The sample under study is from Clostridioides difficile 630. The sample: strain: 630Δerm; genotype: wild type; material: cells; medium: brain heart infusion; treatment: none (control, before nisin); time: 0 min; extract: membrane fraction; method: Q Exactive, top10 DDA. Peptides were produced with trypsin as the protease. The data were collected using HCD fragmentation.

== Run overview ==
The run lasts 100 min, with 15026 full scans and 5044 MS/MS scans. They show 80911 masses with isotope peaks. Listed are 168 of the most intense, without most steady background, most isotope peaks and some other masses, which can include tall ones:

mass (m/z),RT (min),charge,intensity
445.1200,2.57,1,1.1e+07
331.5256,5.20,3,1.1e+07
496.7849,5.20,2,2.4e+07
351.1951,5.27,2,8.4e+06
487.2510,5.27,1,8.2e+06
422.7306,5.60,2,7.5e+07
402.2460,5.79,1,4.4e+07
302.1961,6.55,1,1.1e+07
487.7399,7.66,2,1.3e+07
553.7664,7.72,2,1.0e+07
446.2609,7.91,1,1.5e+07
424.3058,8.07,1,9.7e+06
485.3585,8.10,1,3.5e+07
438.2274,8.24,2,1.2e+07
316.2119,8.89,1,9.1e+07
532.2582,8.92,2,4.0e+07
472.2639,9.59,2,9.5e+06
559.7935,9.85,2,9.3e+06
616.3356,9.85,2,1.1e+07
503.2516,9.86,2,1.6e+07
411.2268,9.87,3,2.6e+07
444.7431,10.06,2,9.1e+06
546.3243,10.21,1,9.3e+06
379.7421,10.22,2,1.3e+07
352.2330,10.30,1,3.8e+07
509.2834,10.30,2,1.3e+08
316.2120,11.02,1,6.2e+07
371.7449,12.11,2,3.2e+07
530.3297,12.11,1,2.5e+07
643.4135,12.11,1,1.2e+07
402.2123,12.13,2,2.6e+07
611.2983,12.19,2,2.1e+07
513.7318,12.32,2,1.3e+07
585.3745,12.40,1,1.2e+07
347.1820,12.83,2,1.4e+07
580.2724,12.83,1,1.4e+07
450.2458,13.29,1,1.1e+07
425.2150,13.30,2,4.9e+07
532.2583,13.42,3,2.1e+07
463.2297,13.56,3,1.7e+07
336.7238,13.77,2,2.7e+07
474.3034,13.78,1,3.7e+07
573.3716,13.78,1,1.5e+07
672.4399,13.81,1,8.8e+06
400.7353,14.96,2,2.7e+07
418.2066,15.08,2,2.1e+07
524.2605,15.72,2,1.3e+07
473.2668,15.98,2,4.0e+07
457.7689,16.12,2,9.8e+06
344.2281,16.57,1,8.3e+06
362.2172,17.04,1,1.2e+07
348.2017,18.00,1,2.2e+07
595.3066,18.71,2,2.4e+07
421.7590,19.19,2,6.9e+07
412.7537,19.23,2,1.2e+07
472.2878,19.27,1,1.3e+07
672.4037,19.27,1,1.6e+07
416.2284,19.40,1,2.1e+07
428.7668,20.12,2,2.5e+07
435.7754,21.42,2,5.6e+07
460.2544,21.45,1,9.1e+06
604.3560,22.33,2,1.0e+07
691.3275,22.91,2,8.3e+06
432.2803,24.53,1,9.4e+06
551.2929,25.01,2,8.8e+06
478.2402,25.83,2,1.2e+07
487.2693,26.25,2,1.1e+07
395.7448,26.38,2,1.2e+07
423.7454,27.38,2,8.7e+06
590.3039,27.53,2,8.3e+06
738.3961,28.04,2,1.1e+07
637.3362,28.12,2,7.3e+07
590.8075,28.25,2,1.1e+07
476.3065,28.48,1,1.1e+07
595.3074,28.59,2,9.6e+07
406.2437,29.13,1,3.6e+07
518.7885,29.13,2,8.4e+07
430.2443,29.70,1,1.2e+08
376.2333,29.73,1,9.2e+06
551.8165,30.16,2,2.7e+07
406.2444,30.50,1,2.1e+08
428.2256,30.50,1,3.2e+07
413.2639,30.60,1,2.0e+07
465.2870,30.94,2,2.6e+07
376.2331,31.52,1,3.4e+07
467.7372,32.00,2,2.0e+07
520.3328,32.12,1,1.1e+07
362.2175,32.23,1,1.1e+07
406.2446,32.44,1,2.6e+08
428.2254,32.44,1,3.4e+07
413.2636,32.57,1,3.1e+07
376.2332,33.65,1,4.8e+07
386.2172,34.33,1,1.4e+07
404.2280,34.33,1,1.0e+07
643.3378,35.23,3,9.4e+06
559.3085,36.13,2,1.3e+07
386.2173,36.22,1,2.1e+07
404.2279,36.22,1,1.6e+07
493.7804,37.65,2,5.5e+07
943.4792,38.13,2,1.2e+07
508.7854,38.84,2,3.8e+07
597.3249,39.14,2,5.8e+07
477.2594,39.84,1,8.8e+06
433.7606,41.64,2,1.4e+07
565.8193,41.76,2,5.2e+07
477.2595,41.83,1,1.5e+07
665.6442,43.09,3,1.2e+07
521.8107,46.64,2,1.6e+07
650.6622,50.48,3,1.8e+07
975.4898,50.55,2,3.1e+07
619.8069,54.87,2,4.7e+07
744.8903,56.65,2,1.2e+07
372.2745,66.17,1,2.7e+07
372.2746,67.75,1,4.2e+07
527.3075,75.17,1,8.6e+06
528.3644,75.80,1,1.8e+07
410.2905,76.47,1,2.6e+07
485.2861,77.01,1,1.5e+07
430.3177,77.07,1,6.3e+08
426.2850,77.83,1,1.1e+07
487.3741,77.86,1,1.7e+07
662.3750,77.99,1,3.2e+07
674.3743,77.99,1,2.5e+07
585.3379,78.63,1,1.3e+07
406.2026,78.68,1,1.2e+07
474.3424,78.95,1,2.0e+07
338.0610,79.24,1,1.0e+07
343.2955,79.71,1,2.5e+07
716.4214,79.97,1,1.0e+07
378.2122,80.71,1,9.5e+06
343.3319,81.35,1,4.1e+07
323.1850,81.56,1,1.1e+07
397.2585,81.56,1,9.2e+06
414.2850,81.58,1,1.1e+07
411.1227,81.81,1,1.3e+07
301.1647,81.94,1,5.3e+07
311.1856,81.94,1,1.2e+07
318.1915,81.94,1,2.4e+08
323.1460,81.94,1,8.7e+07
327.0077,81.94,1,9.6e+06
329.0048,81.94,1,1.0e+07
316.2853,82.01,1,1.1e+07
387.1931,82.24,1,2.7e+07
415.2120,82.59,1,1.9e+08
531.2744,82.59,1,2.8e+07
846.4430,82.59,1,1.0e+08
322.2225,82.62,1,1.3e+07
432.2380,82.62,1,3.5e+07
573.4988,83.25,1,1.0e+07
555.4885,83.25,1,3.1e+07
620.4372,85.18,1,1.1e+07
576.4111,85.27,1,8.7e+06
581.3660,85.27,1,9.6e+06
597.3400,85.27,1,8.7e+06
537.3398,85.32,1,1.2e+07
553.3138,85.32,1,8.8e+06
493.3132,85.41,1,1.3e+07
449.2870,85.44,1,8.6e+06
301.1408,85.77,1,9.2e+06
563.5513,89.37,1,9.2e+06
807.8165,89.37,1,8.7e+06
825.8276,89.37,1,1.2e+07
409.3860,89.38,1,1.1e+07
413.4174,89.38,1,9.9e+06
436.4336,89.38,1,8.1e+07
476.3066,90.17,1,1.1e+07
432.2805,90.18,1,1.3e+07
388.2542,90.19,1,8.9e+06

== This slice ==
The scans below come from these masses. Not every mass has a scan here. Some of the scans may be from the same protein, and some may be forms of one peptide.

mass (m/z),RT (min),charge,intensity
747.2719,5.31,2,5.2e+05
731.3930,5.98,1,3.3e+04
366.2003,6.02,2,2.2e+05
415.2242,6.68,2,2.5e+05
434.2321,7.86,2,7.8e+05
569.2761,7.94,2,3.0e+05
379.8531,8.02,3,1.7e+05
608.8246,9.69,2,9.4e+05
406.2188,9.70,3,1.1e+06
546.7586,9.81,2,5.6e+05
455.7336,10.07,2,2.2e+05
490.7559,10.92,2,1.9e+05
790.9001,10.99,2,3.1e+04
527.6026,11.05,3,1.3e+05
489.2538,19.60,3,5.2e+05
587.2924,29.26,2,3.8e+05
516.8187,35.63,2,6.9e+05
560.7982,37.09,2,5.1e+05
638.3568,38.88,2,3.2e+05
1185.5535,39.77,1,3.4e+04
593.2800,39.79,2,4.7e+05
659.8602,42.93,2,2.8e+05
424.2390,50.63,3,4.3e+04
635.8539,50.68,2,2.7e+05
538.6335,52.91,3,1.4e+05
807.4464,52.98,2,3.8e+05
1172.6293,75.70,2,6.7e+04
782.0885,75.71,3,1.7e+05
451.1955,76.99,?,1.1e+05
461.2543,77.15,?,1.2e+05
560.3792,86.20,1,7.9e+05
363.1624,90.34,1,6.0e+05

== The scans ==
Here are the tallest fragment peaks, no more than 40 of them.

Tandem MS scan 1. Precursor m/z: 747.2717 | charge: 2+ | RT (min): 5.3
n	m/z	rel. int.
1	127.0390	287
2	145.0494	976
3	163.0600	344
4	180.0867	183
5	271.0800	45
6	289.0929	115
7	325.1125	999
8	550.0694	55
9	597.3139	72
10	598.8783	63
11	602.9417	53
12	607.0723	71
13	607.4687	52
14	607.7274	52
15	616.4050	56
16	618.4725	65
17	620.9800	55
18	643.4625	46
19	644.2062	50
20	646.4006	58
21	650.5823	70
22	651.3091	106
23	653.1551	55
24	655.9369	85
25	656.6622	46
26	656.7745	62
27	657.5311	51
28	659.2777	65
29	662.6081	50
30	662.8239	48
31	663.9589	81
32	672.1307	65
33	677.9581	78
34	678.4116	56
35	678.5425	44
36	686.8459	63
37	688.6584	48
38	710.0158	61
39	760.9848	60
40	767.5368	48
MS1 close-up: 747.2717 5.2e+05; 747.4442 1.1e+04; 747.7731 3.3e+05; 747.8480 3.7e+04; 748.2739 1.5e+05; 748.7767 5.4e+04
Assignment: unknown

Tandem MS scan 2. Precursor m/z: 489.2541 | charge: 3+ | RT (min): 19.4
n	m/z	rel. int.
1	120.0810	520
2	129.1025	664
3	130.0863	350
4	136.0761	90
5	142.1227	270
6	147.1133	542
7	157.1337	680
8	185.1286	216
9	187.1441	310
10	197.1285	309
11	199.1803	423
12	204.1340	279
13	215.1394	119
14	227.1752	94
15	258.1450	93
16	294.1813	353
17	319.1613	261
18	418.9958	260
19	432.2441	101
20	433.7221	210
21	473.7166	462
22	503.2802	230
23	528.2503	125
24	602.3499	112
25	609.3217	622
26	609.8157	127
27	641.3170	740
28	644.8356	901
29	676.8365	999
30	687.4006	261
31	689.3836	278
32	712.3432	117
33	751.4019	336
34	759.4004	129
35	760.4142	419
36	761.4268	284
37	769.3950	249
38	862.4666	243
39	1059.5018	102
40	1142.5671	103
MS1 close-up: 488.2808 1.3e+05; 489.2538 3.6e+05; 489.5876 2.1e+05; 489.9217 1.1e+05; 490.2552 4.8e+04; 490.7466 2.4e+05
Assignment: LASRPQGDM(ox)SLFK, probability 90%
Protein: Transporter, Major Facilitator Superfamily (MFS) (CD630_30360, Q184M3)
Fragment ions: 147.1133 y1 +K | 294.1813 y2 +F | 204.1340 y3++ +L | 641.3170 y11++ | 676.8365 y12++ +A | 185.1286 b2 +LA | 129.1025 y1-H2O | 130.0863 y1-NH3 | 609.3217 y11-CH4SO++ | 644.8356 y12-CH4SO++ | 157.1337 a2 | 120.0810 Imm-F
Further peaks fit a co-eluting peptide: LTASVAIDGK [z=2] - 215.1394 b2 | 319.1613 y3 | 432.2441 y4 | 503.2802 y5 | 602.3499 y6 | 689.3836 y7

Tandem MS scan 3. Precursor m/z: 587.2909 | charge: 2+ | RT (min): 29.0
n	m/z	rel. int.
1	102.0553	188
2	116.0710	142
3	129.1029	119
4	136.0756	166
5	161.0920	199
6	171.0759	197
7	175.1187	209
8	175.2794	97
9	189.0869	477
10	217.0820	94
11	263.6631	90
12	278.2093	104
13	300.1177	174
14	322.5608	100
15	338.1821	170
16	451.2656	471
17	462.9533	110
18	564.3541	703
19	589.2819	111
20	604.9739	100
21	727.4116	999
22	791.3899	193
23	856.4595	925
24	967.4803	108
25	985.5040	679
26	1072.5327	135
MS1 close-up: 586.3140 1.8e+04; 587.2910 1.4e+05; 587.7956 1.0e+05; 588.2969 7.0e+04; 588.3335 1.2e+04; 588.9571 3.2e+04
Assignment: TSEEYIIYR, probability 99%
Protein: Anaerobic ribonucleoside triphosphate reductase (nrdD, Q18CJ6)
Fragment ions: 175.1187 y1 +R | 338.1821 y2 +Y | 451.2656 y3 +I | 564.3541 y4 +I | 727.4116 y5 +Y | 856.4595 y6 +E | 985.5040 y7 +E | 1072.5327 y8 +S | 189.0869 b2 +TS | 967.4803 y7-H2O | 171.0759 b2-H2O | 300.1177 b3-H2O | 161.0920 a2 | 217.0820 int(SE) | 102.0553 Imm-E | 136.0756 Imm-Y

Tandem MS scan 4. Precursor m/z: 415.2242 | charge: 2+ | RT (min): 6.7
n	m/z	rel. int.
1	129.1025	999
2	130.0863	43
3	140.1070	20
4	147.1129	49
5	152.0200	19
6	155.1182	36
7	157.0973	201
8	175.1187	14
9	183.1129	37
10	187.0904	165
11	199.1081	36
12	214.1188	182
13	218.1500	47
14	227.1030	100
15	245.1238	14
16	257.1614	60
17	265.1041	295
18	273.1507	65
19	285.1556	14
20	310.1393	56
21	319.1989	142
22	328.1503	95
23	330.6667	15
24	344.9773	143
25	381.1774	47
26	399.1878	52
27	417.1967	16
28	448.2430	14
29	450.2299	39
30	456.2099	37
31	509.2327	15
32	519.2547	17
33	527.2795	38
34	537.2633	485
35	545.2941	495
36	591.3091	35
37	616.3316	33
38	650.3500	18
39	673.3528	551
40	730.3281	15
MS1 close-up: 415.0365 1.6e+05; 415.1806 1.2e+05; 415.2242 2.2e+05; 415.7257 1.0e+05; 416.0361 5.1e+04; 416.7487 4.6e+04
Assignment: GVGAPETAK, probability 99%
Protein: Transporter, Major Facilitator Superfamily (MFS) (CD630_30360, Q184M3)
Fragment ions: 147.1129 y1 +K | 218.1500 y2 +A | 319.1989 y3 +T | 448.2430 y4 +E | 545.2941 y5 +P | 273.1507 y5++ | 616.3316 y6 +A | 673.3528 y7 +G | 157.0973 b2 +GV | 214.1188 b3 +G | 285.1556 b4 +A | 130.0863 y1-NH3 | 527.2795 y5-H2O | 129.1025 a2 | 257.1614 a4 | 199.1081 int(PE-CO) | 227.1030 int(PE) | 310.1393 int(PET-H2O) | 328.1503 int(PET) | 399.1878 int(APET)

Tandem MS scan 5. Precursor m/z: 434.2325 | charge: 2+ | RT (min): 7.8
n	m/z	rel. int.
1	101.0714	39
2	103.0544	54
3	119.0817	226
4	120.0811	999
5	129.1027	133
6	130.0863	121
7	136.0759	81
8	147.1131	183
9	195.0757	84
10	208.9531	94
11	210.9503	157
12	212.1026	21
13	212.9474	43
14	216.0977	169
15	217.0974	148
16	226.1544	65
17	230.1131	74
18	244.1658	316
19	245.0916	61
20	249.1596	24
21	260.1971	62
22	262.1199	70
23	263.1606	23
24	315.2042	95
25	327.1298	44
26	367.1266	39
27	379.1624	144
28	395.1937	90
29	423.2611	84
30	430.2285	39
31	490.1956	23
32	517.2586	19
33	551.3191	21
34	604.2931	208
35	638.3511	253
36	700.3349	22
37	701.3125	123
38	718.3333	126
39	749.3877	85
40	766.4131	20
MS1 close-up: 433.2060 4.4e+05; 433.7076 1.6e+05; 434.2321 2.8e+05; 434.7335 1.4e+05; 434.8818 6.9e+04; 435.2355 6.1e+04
Assignment: TQSQYIK, probability 98%
Protein: Methyl-accepting chemotaxis receptor,MCP family (CD630_05380, Q188Y1)
Fragment ions: 147.1131 y1 +K | 260.1971 y2 +I | 423.2611 y3 +Y | 551.3191 y4 +Q | 638.3511 y5 +S | 766.4131 y6 +Q | 230.1131 b2 +TQ | 129.1027 y1-H2O | 130.0863 y1-NH3 | 749.3877 y6-NH3 | 212.1026 b2-H2O | 379.1624 int(SQY) | 101.0714 Imm-Q | 136.0759 Imm-Y

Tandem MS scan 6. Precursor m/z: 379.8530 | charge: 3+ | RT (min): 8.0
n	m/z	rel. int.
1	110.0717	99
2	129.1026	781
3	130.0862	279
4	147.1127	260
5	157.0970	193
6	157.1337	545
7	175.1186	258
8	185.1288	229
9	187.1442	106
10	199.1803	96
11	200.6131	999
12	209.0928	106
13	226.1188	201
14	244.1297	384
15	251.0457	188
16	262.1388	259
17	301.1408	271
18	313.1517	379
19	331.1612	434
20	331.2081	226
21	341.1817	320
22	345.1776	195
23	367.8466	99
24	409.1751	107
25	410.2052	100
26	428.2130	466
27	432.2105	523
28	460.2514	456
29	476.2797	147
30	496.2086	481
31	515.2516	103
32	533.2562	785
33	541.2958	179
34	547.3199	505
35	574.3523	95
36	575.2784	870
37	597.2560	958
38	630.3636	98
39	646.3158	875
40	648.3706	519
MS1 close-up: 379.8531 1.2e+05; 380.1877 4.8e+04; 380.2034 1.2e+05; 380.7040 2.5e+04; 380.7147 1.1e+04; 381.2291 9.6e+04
Assignment: DKSPLTSM(ox)DK, probability 99%
Protein: Transporter, Major Facilitator Superfamily (MFS) (CD630_30360, Q184M3)
Fragment ions: 147.1127 y1 +K | 262.1388 y2 +D | 409.1751 y3 +M(ox) | 496.2086 y4 +S | 597.2560 y5 +T | 244.1297 b2 +DK | 331.1612 b3 +S | 428.2130 b4 +P | 541.2958 b5 +L | 129.1026 y1-H2O | 130.0862 y1-NH3 | 345.1776 y3-CH4SO | 432.2105 y4-CH4SO | 533.2562 y5-CH4SO | 226.1188 b2-H2O | 313.1517 b3-H2O | 410.2052 b4-H2O

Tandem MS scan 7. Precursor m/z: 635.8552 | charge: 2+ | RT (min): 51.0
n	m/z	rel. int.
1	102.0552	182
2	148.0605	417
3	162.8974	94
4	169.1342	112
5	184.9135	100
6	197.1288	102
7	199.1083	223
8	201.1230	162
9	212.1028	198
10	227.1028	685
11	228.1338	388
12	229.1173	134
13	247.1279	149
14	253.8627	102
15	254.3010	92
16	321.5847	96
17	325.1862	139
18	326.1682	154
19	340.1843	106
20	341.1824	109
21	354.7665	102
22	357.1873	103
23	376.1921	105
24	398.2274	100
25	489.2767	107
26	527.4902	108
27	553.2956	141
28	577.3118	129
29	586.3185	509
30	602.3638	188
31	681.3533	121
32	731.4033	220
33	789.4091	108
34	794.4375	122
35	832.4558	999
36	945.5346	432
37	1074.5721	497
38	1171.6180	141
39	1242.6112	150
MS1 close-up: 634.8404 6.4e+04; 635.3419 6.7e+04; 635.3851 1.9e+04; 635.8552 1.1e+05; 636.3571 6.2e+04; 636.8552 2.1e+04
Assignment: VPEITEILSNR, probability 99%
Protein: Membrane protein (CD630_08300, Q18A26)
Fragment ions: 376.1921 y3 +SNR | 489.2767 y4 +L | 602.3638 y5 +I | 731.4033 y6 +E | 832.4558 y7 +T | 945.5346 y8 +I | 1074.5721 y9 +E | 1171.6180 y10 +P | 586.3185 y10++ | 197.1288 b2 +VP | 326.1682 b3 +E | 577.3118 y10-H2O++ | 169.1342 a2 | 199.1083 int(PE-CO) | 201.1230 int(LS) | 227.1028 int(PE) | 340.1843 int(PEI) | 102.0552 Imm-E

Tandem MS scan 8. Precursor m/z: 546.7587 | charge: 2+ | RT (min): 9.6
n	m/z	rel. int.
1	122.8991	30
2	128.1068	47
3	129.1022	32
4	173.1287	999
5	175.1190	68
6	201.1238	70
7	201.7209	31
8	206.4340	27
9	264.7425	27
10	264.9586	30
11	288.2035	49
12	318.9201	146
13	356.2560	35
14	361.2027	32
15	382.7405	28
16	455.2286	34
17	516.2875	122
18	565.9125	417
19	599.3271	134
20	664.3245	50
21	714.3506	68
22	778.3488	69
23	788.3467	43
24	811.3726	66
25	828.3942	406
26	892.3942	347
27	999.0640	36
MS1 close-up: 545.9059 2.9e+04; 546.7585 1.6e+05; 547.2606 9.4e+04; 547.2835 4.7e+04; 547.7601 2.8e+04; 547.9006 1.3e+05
Assignment: SINDM(ox)NNLR, probability 99%
Protein: Methyl-accepting chemotaxis receptor,MCP family (CD630_05380, Q188Y1)
Fragment ions: 175.1190 y1 +R | 288.2035 y2 +L | 516.2875 y4 +NN | 778.3488 y6 +DM(ox) | 892.3942 y7 +N | 201.1238 b2 +SI | 599.3271 y5-CH4SO | 714.3506 y6-CH4SO | 828.3942 y7-CH4SO | 173.1287 a2

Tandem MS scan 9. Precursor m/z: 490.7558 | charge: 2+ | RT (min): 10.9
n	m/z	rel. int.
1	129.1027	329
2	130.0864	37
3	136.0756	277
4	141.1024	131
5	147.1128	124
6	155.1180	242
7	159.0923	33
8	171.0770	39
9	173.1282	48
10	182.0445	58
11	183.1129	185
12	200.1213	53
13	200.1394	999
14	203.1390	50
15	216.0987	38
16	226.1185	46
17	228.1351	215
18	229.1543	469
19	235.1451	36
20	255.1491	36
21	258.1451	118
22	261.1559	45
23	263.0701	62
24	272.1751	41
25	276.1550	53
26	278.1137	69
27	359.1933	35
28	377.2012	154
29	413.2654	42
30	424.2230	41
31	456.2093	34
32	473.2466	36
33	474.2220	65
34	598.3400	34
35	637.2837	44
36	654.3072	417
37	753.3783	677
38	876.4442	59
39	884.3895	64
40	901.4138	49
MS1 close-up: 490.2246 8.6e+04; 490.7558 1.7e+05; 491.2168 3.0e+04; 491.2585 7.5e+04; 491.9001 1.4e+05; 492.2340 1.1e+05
Assignment: NIVYNTEK, probability 90%
Protein: Anaerobic ribonucleoside triphosphate reductase (nrdD, Q18CJ6)
Fragment ions: 147.1128 y1 +K | 276.1550 y2 +E | 377.2012 y3 +T | 654.3072 y5 +YN | 753.3783 y6 +V | 228.1351 b2 +NI | 129.1027 y1-H2O | 130.0864 y1-NH3 | 258.1451 y2-H2O | 359.1933 y3-H2O | 474.2220 y4-NH3 | 637.2837 y5-NH3 | 200.1394 a2 | 216.0987 int(NT) | 278.1137 int(YN) | 136.0756 Imm-Y

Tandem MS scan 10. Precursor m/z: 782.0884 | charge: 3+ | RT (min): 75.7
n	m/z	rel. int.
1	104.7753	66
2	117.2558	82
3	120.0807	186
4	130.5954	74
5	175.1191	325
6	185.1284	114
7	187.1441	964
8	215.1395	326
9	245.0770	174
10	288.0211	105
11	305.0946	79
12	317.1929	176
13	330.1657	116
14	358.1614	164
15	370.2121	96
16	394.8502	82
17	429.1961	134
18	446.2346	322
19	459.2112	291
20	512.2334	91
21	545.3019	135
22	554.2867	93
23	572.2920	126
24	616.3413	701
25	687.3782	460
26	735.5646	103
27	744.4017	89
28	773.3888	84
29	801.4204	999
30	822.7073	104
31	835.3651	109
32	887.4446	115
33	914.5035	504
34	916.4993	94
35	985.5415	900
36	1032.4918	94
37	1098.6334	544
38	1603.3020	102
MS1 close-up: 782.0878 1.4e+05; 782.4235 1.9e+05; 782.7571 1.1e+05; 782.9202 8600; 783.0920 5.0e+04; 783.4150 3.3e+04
Assignment: TIDEIAFQTNILALNAAVEAAR, probability 99%
Protein: Methyl-accepting chemotaxis receptor,MCP family (CD630_05380, Q188Y1)
Fragment ions: 175.1191 y1 +R | 317.1929 y3 +AA | 446.2346 y4 +E | 545.3019 y5 +V | 616.3413 y6 +A | 687.3782 y7 +A | 801.4204 y8 +N | 914.5035 y9 +L | 985.5415 y10 +A | 1098.6334 y11 +L | 215.1395 b2 +TI | 330.1657 b3 +D | 459.2112 b4 +E | 572.2920 b5 +I | 554.2867 b5-H2O | 187.1441 a2 | 185.1284 int(IA) | 245.0770 int(DE) | 358.1614 int(IDE) | 429.1961 int(DEIA) | 120.0807 Imm-F

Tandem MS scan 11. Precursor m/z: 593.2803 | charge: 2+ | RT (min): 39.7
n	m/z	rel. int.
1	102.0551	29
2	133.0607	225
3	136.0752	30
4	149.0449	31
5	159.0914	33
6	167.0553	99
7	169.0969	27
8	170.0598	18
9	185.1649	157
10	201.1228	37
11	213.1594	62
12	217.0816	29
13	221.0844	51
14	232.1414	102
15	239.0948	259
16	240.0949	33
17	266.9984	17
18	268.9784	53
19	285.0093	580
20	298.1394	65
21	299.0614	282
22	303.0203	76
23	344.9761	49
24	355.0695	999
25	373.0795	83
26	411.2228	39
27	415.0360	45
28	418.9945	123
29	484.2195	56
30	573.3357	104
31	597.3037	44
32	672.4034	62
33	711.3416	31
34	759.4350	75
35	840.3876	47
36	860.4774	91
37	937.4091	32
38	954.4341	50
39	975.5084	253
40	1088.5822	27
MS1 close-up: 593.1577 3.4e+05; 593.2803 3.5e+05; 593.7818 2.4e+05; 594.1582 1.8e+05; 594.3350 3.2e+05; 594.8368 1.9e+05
Assignment: WPAELNENVN, probability 90%
Protein: Membrane protein (CD630_08300, Q18A26)
Fragment ions: 133.0607 y1 +N | 484.2195 b4 | 597.3037 b5 +L | 711.3416 b6 +N | 840.3876 b7 +E | 954.4341 b8 +N | 937.4091 b8-NH3 | 102.0551 Imm-E | 159.0914 Imm-W

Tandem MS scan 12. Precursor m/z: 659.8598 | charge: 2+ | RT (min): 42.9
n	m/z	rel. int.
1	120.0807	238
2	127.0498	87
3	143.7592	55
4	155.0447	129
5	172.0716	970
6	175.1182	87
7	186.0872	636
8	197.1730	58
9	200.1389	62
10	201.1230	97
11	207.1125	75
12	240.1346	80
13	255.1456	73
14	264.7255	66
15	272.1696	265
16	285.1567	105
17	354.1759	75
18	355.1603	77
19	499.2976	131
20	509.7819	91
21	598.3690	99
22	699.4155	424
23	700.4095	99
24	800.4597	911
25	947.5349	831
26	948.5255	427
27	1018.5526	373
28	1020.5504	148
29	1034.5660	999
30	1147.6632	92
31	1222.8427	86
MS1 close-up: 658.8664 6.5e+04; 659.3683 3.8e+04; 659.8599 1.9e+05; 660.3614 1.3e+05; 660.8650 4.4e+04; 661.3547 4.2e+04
Assignment: GNISFTTVNLPR, probability 99%
Protein: Anaerobic ribonucleoside triphosphate reductase (nrdD, Q18CJ6)
Fragment ions: 175.1182 y1 +R | 272.1696 y2 +P | 499.2976 y4 +NL | 598.3690 y5 +V | 699.4155 y6 +T | 800.4597 y7 +T | 947.5349 y8 +F | 1034.5660 y9 +S | 1147.6632 y10 +I | 172.0716 b2 +GN | 285.1567 b3 +I | 255.1456 y2-NH3 | 155.0447 b2-NH3 | 354.1759 b4-H2O | 355.1603 b4-NH3 | 201.1230 int(IS) | 120.0807 Imm-F

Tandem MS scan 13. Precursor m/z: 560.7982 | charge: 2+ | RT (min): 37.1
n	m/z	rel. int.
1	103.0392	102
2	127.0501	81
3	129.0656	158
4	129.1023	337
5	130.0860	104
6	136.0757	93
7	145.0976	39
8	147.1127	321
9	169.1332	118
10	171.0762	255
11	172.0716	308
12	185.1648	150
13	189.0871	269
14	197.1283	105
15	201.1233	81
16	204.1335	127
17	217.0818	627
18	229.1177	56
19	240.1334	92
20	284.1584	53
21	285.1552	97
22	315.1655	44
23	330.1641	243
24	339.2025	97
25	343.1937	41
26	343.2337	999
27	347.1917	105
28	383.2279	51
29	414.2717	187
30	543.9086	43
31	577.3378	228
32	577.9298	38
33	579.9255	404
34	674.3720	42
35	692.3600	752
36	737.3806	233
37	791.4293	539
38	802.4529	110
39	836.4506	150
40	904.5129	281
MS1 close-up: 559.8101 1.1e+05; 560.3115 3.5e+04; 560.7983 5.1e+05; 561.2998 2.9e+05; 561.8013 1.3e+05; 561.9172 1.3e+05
Assignment: TDLVDYAPVK, probability 99%
Protein: Proline--tRNA ligase 2 (proS2, Q18CD7)
Fragment ions: 147.1127 y1 +K | 343.2337 y3 +PV | 414.2717 y4 +A | 577.3378 y5 +Y | 692.3600 y6 +D | 791.4293 y7 +V | 904.5129 y8 +L | 217.0818 b2 +TD | 330.1641 b3 +L | 129.1023 y1-H2O | 130.0860 y1-NH3 | 189.0871 a2 | 169.1332 int(PV-CO) | 197.1283 int(PV) | 201.1233 int(DL-CO) | 229.1177 int(DL) | 136.0757 Imm-Y
Further peaks fit a co-eluting peptide: GNLVNYLAEK [z=2] - 172.0716 b2 | 285.1552 b3 | 347.1917 y3 | 737.3806 y6 | 836.4506 y7

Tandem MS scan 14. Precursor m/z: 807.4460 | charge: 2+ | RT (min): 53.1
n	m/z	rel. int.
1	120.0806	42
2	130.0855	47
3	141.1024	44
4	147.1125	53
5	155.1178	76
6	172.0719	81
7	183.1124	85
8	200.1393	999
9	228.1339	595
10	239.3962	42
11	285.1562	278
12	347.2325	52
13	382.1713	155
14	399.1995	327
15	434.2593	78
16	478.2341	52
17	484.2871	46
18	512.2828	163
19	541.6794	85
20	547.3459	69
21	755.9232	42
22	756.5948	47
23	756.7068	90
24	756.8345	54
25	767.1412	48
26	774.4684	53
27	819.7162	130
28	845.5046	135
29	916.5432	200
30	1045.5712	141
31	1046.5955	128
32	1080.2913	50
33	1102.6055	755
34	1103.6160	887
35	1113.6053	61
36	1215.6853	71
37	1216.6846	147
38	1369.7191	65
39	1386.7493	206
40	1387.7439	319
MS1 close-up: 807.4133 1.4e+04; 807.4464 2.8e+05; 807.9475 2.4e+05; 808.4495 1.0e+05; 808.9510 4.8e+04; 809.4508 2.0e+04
Assignment: NIGNIGEAAQVLSTVK, probability 99%
Protein: Membrane protein (CD630_34580, Q180V6)
Fragment ions: 147.1125 y1 +K | 347.2325 y3 +TV | 434.2593 y4 +S | 547.3459 y5 +L | 774.4684 y7 +QV | 845.5046 y8 +A | 916.5432 y9 +A | 1045.5712 y10 +E | 1102.6055 y11 +G | 1215.6853 y12 +I | 1386.7493 y14 +GN | 228.1339 b2 +NI | 285.1562 b3 +G | 399.1995 b4 +N | 512.2828 b5 +I | 130.0855 y1-NH3 | 1369.7191 y14-NH3 | 382.1713 b4-NH3 | 200.1393 a2 | 484.2871 a5 | 172.0719 int(GN) | 1103.6160 y11 M+1 | 1387.7439 y14 M+1

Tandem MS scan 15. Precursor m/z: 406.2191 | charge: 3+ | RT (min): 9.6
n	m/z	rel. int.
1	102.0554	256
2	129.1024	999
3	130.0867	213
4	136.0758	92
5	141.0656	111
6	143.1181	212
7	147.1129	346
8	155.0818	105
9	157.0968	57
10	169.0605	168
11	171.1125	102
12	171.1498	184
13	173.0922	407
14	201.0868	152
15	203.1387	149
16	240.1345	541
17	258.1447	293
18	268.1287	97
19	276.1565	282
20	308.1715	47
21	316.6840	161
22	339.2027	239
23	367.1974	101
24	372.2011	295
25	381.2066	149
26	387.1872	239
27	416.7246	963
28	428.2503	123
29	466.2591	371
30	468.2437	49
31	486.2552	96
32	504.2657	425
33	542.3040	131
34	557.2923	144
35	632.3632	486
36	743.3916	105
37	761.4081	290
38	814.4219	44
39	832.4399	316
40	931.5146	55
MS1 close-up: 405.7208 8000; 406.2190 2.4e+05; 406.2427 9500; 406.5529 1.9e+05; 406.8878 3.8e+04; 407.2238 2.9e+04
Assignment: EGVVAEKVEEK, probability 99%
Protein: Transporter, Major Facilitator Superfamily (MFS) (CD630_30360, Q184M3)
Fragment ions: 147.1129 y1 +K | 276.1565 y2 +E | 504.2657 y4 +VE | 632.3632 y5 +K | 316.6840 y5++ | 761.4081 y6 +E | 381.2066 y6++ | 832.4399 y7 +A | 416.7246 y7++ | 931.5146 y8 +V | 466.2591 y8++ | 129.1024 y1-H2O | 130.0867 y1-NH3 | 387.1872 y3-H2O | 486.2552 y4-H2O | 308.1715 y5-NH3++ | 743.3916 y6-H2O | 372.2011 y6-H2O++ | 814.4219 y7-H2O | 169.0605 b2-H2O | 268.1287 b3-H2O | 367.1974 b4-H2O | 102.0554 a1 | 258.1447 a3 | 143.1181 int(VA-CO) | 157.0968 int(GV) | 171.1125 int(VA) | 173.0922 int(AE-CO) | 201.0868 int(AE) | 428.2503 int(VAEK)

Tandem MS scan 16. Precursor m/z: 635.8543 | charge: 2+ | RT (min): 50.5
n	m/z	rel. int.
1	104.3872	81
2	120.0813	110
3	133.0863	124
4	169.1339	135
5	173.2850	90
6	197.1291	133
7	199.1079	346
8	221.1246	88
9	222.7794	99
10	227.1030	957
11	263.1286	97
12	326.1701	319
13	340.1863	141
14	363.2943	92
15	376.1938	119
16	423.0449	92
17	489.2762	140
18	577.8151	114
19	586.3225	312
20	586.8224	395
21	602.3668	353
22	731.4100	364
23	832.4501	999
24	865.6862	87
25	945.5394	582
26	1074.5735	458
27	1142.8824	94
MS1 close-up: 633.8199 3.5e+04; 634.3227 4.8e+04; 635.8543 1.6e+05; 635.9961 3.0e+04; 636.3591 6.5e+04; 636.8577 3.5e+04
The same precursor as scan 7. Shared peaks include scan 7's y3, y4, y5, y6, y7, y8, y9 and y10++.
Assignment: VPEITEILSNR, probability 99%
Protein: Membrane protein (CD630_08300, Q18A26)
Fragment ions: 376.1938 y3 +SNR | 489.2762 y4 +L | 602.3668 y5 +I | 731.4100 y6 +E | 832.4501 y7 +T | 945.5394 y8 +I | 1074.5735 y9 +E | 586.3225 y10++ +P | 197.1291 b2 +VP | 326.1701 b3 +E | 577.8151 y10-NH3++ | 169.1339 a2 | 199.1079 int(PE-CO) | 227.1030 int(PE) | 340.1863 int(PEI) | 586.8224 y10++ M+1

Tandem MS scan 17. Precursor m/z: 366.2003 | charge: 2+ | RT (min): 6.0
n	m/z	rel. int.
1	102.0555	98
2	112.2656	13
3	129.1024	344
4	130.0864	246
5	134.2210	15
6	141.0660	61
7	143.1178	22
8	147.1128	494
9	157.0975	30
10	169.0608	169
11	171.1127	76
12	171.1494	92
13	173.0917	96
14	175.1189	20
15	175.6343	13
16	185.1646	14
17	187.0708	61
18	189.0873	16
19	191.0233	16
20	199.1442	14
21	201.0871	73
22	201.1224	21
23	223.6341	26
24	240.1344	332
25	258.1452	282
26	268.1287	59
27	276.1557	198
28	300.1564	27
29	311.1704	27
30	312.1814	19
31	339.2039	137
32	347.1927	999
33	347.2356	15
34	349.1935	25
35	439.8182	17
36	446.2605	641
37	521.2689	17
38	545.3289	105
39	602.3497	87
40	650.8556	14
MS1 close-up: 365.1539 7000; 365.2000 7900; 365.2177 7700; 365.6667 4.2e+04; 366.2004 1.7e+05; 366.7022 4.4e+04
Against scan 15, the neutral mass is about 485.25 Da lighter. Shared peaks include scan 15's y1 and y2. Moved by the same mass, divided by the ion's charge: that scan's y7 to 347.1927 (y3 here), y8 to 446.2605 (y4 here), y8++ to 223.6341 (y4++ here).
Assignment: EGVVAEK, probability 99%
Protein: Transporter, Major Facilitator Superfamily (MFS) (CD630_30360, Q184M3)
Fragment ions: 147.1128 y1 +K | 276.1557 y2 +E | 347.1927 y3 +A | 446.2605 y4 +V | 223.6341 y4++ | 545.3289 y5 +V | 602.3497 y6 +G | 187.0708 b2 +EG | 129.1024 y1-H2O | 130.0864 y1-NH3 | 169.0608 b2-H2O | 268.1287 b3-H2O | 102.0555 a1 | 258.1452 a3 | 143.1178 int(VA-CO) | 157.0975 int(GV) | 171.1127 int(VA) | 171.1494 int(VV-CO) | 173.0917 int(AE-CO) | 199.1442 int(VV) | 201.0871 int(AE) | 300.1564 int(VAE)

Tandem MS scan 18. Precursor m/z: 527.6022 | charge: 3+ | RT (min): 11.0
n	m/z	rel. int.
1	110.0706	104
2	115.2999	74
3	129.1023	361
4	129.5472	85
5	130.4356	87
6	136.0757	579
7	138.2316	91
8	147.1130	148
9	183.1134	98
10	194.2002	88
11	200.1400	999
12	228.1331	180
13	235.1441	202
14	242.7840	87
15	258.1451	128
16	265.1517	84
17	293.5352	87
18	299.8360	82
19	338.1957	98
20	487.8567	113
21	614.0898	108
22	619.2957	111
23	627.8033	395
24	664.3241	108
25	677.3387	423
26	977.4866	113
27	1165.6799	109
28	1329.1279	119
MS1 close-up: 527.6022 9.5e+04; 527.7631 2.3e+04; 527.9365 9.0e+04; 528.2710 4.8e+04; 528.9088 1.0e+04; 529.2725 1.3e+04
Against scan 9, the neutral mass is about 600.29 Da heavier. Recurring here: that scan's b2 and y1. Shifted by that mass: scan 9's y3 to 977.4866 (y8 here).
Assignment: NIVYNTEKETNQK, probability 90%
Protein: Anaerobic ribonucleoside triphosphate reductase (nrdD, Q18CJ6)
Fragment ions: 147.1130 y1 +K | 619.2957 y5 | 977.4866 y8 +TEK | 627.8033 y10++ +YN | 677.3387 y11++ +V | 228.1331 b2 +NI | 129.1023 y1-H2O | 258.1451 y2-NH3 | 200.1400 a2 | 136.0757 Imm-Y

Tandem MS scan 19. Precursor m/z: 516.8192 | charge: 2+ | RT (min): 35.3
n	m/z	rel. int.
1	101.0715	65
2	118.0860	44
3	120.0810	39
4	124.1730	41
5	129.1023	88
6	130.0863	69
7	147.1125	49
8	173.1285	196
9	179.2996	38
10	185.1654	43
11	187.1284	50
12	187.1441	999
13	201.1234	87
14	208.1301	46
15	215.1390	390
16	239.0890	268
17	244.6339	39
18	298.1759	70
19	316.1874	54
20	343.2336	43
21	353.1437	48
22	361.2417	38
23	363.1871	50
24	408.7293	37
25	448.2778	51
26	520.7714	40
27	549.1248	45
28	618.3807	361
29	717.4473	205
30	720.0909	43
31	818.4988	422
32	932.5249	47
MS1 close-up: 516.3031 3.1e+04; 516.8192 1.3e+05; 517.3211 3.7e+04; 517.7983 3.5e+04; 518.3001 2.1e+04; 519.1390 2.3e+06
Assignment: TLTVGLSTLK, probability 99%
Protein: ABC-type transport system, sugar-family permease (CD630_25480, Q182N5)
Fragment ions: 147.1125 y1 +K | 361.2417 y3 +TL | 448.2778 y4 +S | 618.3807 y6 +GL | 717.4473 y7 +V | 818.4988 y8 +T | 215.1390 b2 +TL | 316.1874 b3 +T | 129.1023 y1-H2O | 130.0863 y1-NH3 | 343.2336 y3-H2O | 298.1759 b3-H2O | 187.1441 a2 | 173.1285 int(TV-CO) | 201.1234 int(TV)

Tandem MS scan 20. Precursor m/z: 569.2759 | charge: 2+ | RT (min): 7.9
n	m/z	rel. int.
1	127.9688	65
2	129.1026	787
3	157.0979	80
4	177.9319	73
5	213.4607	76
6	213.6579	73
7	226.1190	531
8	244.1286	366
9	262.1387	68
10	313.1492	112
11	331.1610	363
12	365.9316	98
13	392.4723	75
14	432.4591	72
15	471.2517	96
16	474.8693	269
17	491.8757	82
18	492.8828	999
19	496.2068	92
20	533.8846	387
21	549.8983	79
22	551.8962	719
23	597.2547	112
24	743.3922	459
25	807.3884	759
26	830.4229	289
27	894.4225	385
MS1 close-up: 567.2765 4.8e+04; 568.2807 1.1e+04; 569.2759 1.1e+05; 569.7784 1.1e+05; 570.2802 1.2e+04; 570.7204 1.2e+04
The same neutral mass as scan 6, in a different charge state and at about the same time. The peaks in common include that scan's b2, b3, y2, y4 and y5.
Assignment: DKSPLTSM(ox)DK, probability 99%
Protein: Transporter, Major Facilitator Superfamily (MFS) (CD630_30360, Q184M3)
Fragment ions: 262.1387 y2 +DK | 496.2068 y4 +SM(ox) | 597.2547 y5 +T | 807.3884 y7 +PL | 894.4225 y8 +S | 244.1286 b2 +DK | 331.1610 b3 +S | 129.1026 y1-H2O | 743.3922 y7-CH4SO | 830.4229 y8-CH4SO | 226.1190 b2-H2O | 313.1492 b3-H2O

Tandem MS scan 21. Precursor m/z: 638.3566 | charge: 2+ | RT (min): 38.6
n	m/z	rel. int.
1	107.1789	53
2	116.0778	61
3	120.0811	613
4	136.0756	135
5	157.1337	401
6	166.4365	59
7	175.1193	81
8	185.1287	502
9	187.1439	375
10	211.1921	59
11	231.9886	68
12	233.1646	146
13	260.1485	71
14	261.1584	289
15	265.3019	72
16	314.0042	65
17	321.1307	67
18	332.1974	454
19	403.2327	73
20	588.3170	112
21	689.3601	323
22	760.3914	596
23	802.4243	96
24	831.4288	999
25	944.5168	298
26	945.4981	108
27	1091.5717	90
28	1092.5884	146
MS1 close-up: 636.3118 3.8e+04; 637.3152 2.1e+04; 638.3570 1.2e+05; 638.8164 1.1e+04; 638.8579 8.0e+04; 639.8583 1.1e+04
Assignment: AIFLAATNVAER, probability 99%
Protein: Anaerobic ribonucleoside triphosphate reductase (nrdD, Q18CJ6)
Fragment ions: 175.1193 y1 +R | 588.3170 y5 | 689.3601 y6 +T | 760.3914 y7 +A | 831.4288 y8 +A | 944.5168 y9 +L | 1091.5717 y10 +F | 185.1287 b2 +AI | 332.1974 b3 +F | 157.1337 a2 | 233.1646 int(IF-CO) | 261.1584 int(IF) | 403.2327 int(FLAA) | 120.0811 Imm-F

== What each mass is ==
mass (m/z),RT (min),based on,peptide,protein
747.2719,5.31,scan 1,no label,-
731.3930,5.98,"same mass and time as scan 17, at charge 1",EGVVAEK,"Transporter, Major Facilitator Superfamily (MFS) (Q184M3)"
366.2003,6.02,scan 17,EGVVAEK,"Transporter, Major Facilitator Superfamily (MFS) (Q184M3)"
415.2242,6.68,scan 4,GVGAPETAK,"Transporter, Major Facilitator Superfamily (MFS) (Q184M3)"
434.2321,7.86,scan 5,TQSQYIK,"Methyl-accepting chemotaxis receptor,MCP family (Q188Y1)"
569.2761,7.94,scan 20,DKSPLTSM(ox)DK,"Transporter, Major Facilitator Superfamily (MFS) (Q184M3)"
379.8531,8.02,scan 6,DKSPLTSM(ox)DK,"Transporter, Major Facilitator Superfamily (MFS) (Q184M3)"
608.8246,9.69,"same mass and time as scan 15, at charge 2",EGVVAEKVEEK,"Transporter, Major Facilitator Superfamily (MFS) (Q184M3)"
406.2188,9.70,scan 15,EGVVAEKVEEK,"Transporter, Major Facilitator Superfamily (MFS) (Q184M3)"
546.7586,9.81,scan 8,SINDM(ox)NNLR,"Methyl-accepting chemotaxis receptor,MCP family (Q188Y1)"
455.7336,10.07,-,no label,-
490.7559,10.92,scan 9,NIVYNTEK,nrdD
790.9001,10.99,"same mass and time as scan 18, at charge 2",NIVYNTEKETNQK,nrdD
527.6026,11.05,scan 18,NIVYNTEKETNQK,nrdD
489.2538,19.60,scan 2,LASRPQGDM(ox)SLFK,"Transporter, Major Facilitator Superfamily (MFS) (Q184M3)"
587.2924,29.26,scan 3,TSEEYIIYR,nrdD
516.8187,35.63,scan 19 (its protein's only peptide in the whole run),TLTVGLSTLK,"ABC-type transport system, sugar-family permease (Q182N5) (rests on one peptide)"
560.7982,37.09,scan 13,TDLVDYAPVK,proS2
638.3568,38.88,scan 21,AIFLAATNVAER,nrdD
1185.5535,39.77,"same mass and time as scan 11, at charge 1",WPAELNENVN,Membrane protein (Q18A26)
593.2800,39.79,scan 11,WPAELNENVN,Membrane protein (Q18A26)
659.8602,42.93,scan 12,GNISFTTVNLPR,nrdD
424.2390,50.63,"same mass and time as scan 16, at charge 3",VPEITEILSNR,Membrane protein (Q18A26)
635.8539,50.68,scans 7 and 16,VPEITEILSNR,Membrane protein (Q18A26)
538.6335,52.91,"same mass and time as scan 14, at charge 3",NIGNIGEAAQVLSTVK,Membrane protein (Q180V6)
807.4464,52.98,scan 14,NIGNIGEAAQVLSTVK,Membrane protein (Q180V6)
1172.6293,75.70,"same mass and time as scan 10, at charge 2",TIDEIAFQTNILALNAAVEAAR,"Methyl-accepting chemotaxis receptor,MCP family (Q188Y1)"
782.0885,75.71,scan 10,TIDEIAFQTNILALNAAVEAAR,"Methyl-accepting chemotaxis receptor,MCP family (Q188Y1)"
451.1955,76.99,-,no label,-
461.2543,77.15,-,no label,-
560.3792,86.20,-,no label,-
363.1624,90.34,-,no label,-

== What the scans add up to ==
- Scans 2, 4, 6, 15, 17 and 20: 5 peptides of Transporter, Major Facilitator Superfamily (MFS) (CD630_30360, Q184M3). These scans cover residues 216-236, 307-319 and 343-351 of its 451 residues.
- Scans 3, 9, 12, 18 and 21: 5 peptides of Anaerobic ribonucleoside triphosphate reductase (nrdD, Q18CJ6). These scans cover residues 23-34, 85-93, 275-287 and 476-487 of its 783 residues.
- Scans 5, 8 and 10: 3 peptides of Methyl-accepting chemotaxis receptor,MCP family (CD630_05380, Q188Y1). These scans cover residues 42-57 and 406-427 of its 567 residues.
- Scans 7, 11 and 16: 2 peptides of Membrane protein (CD630_08300, Q18A26). These scans cover residues 177-187 and 385-394 of its 394 residues.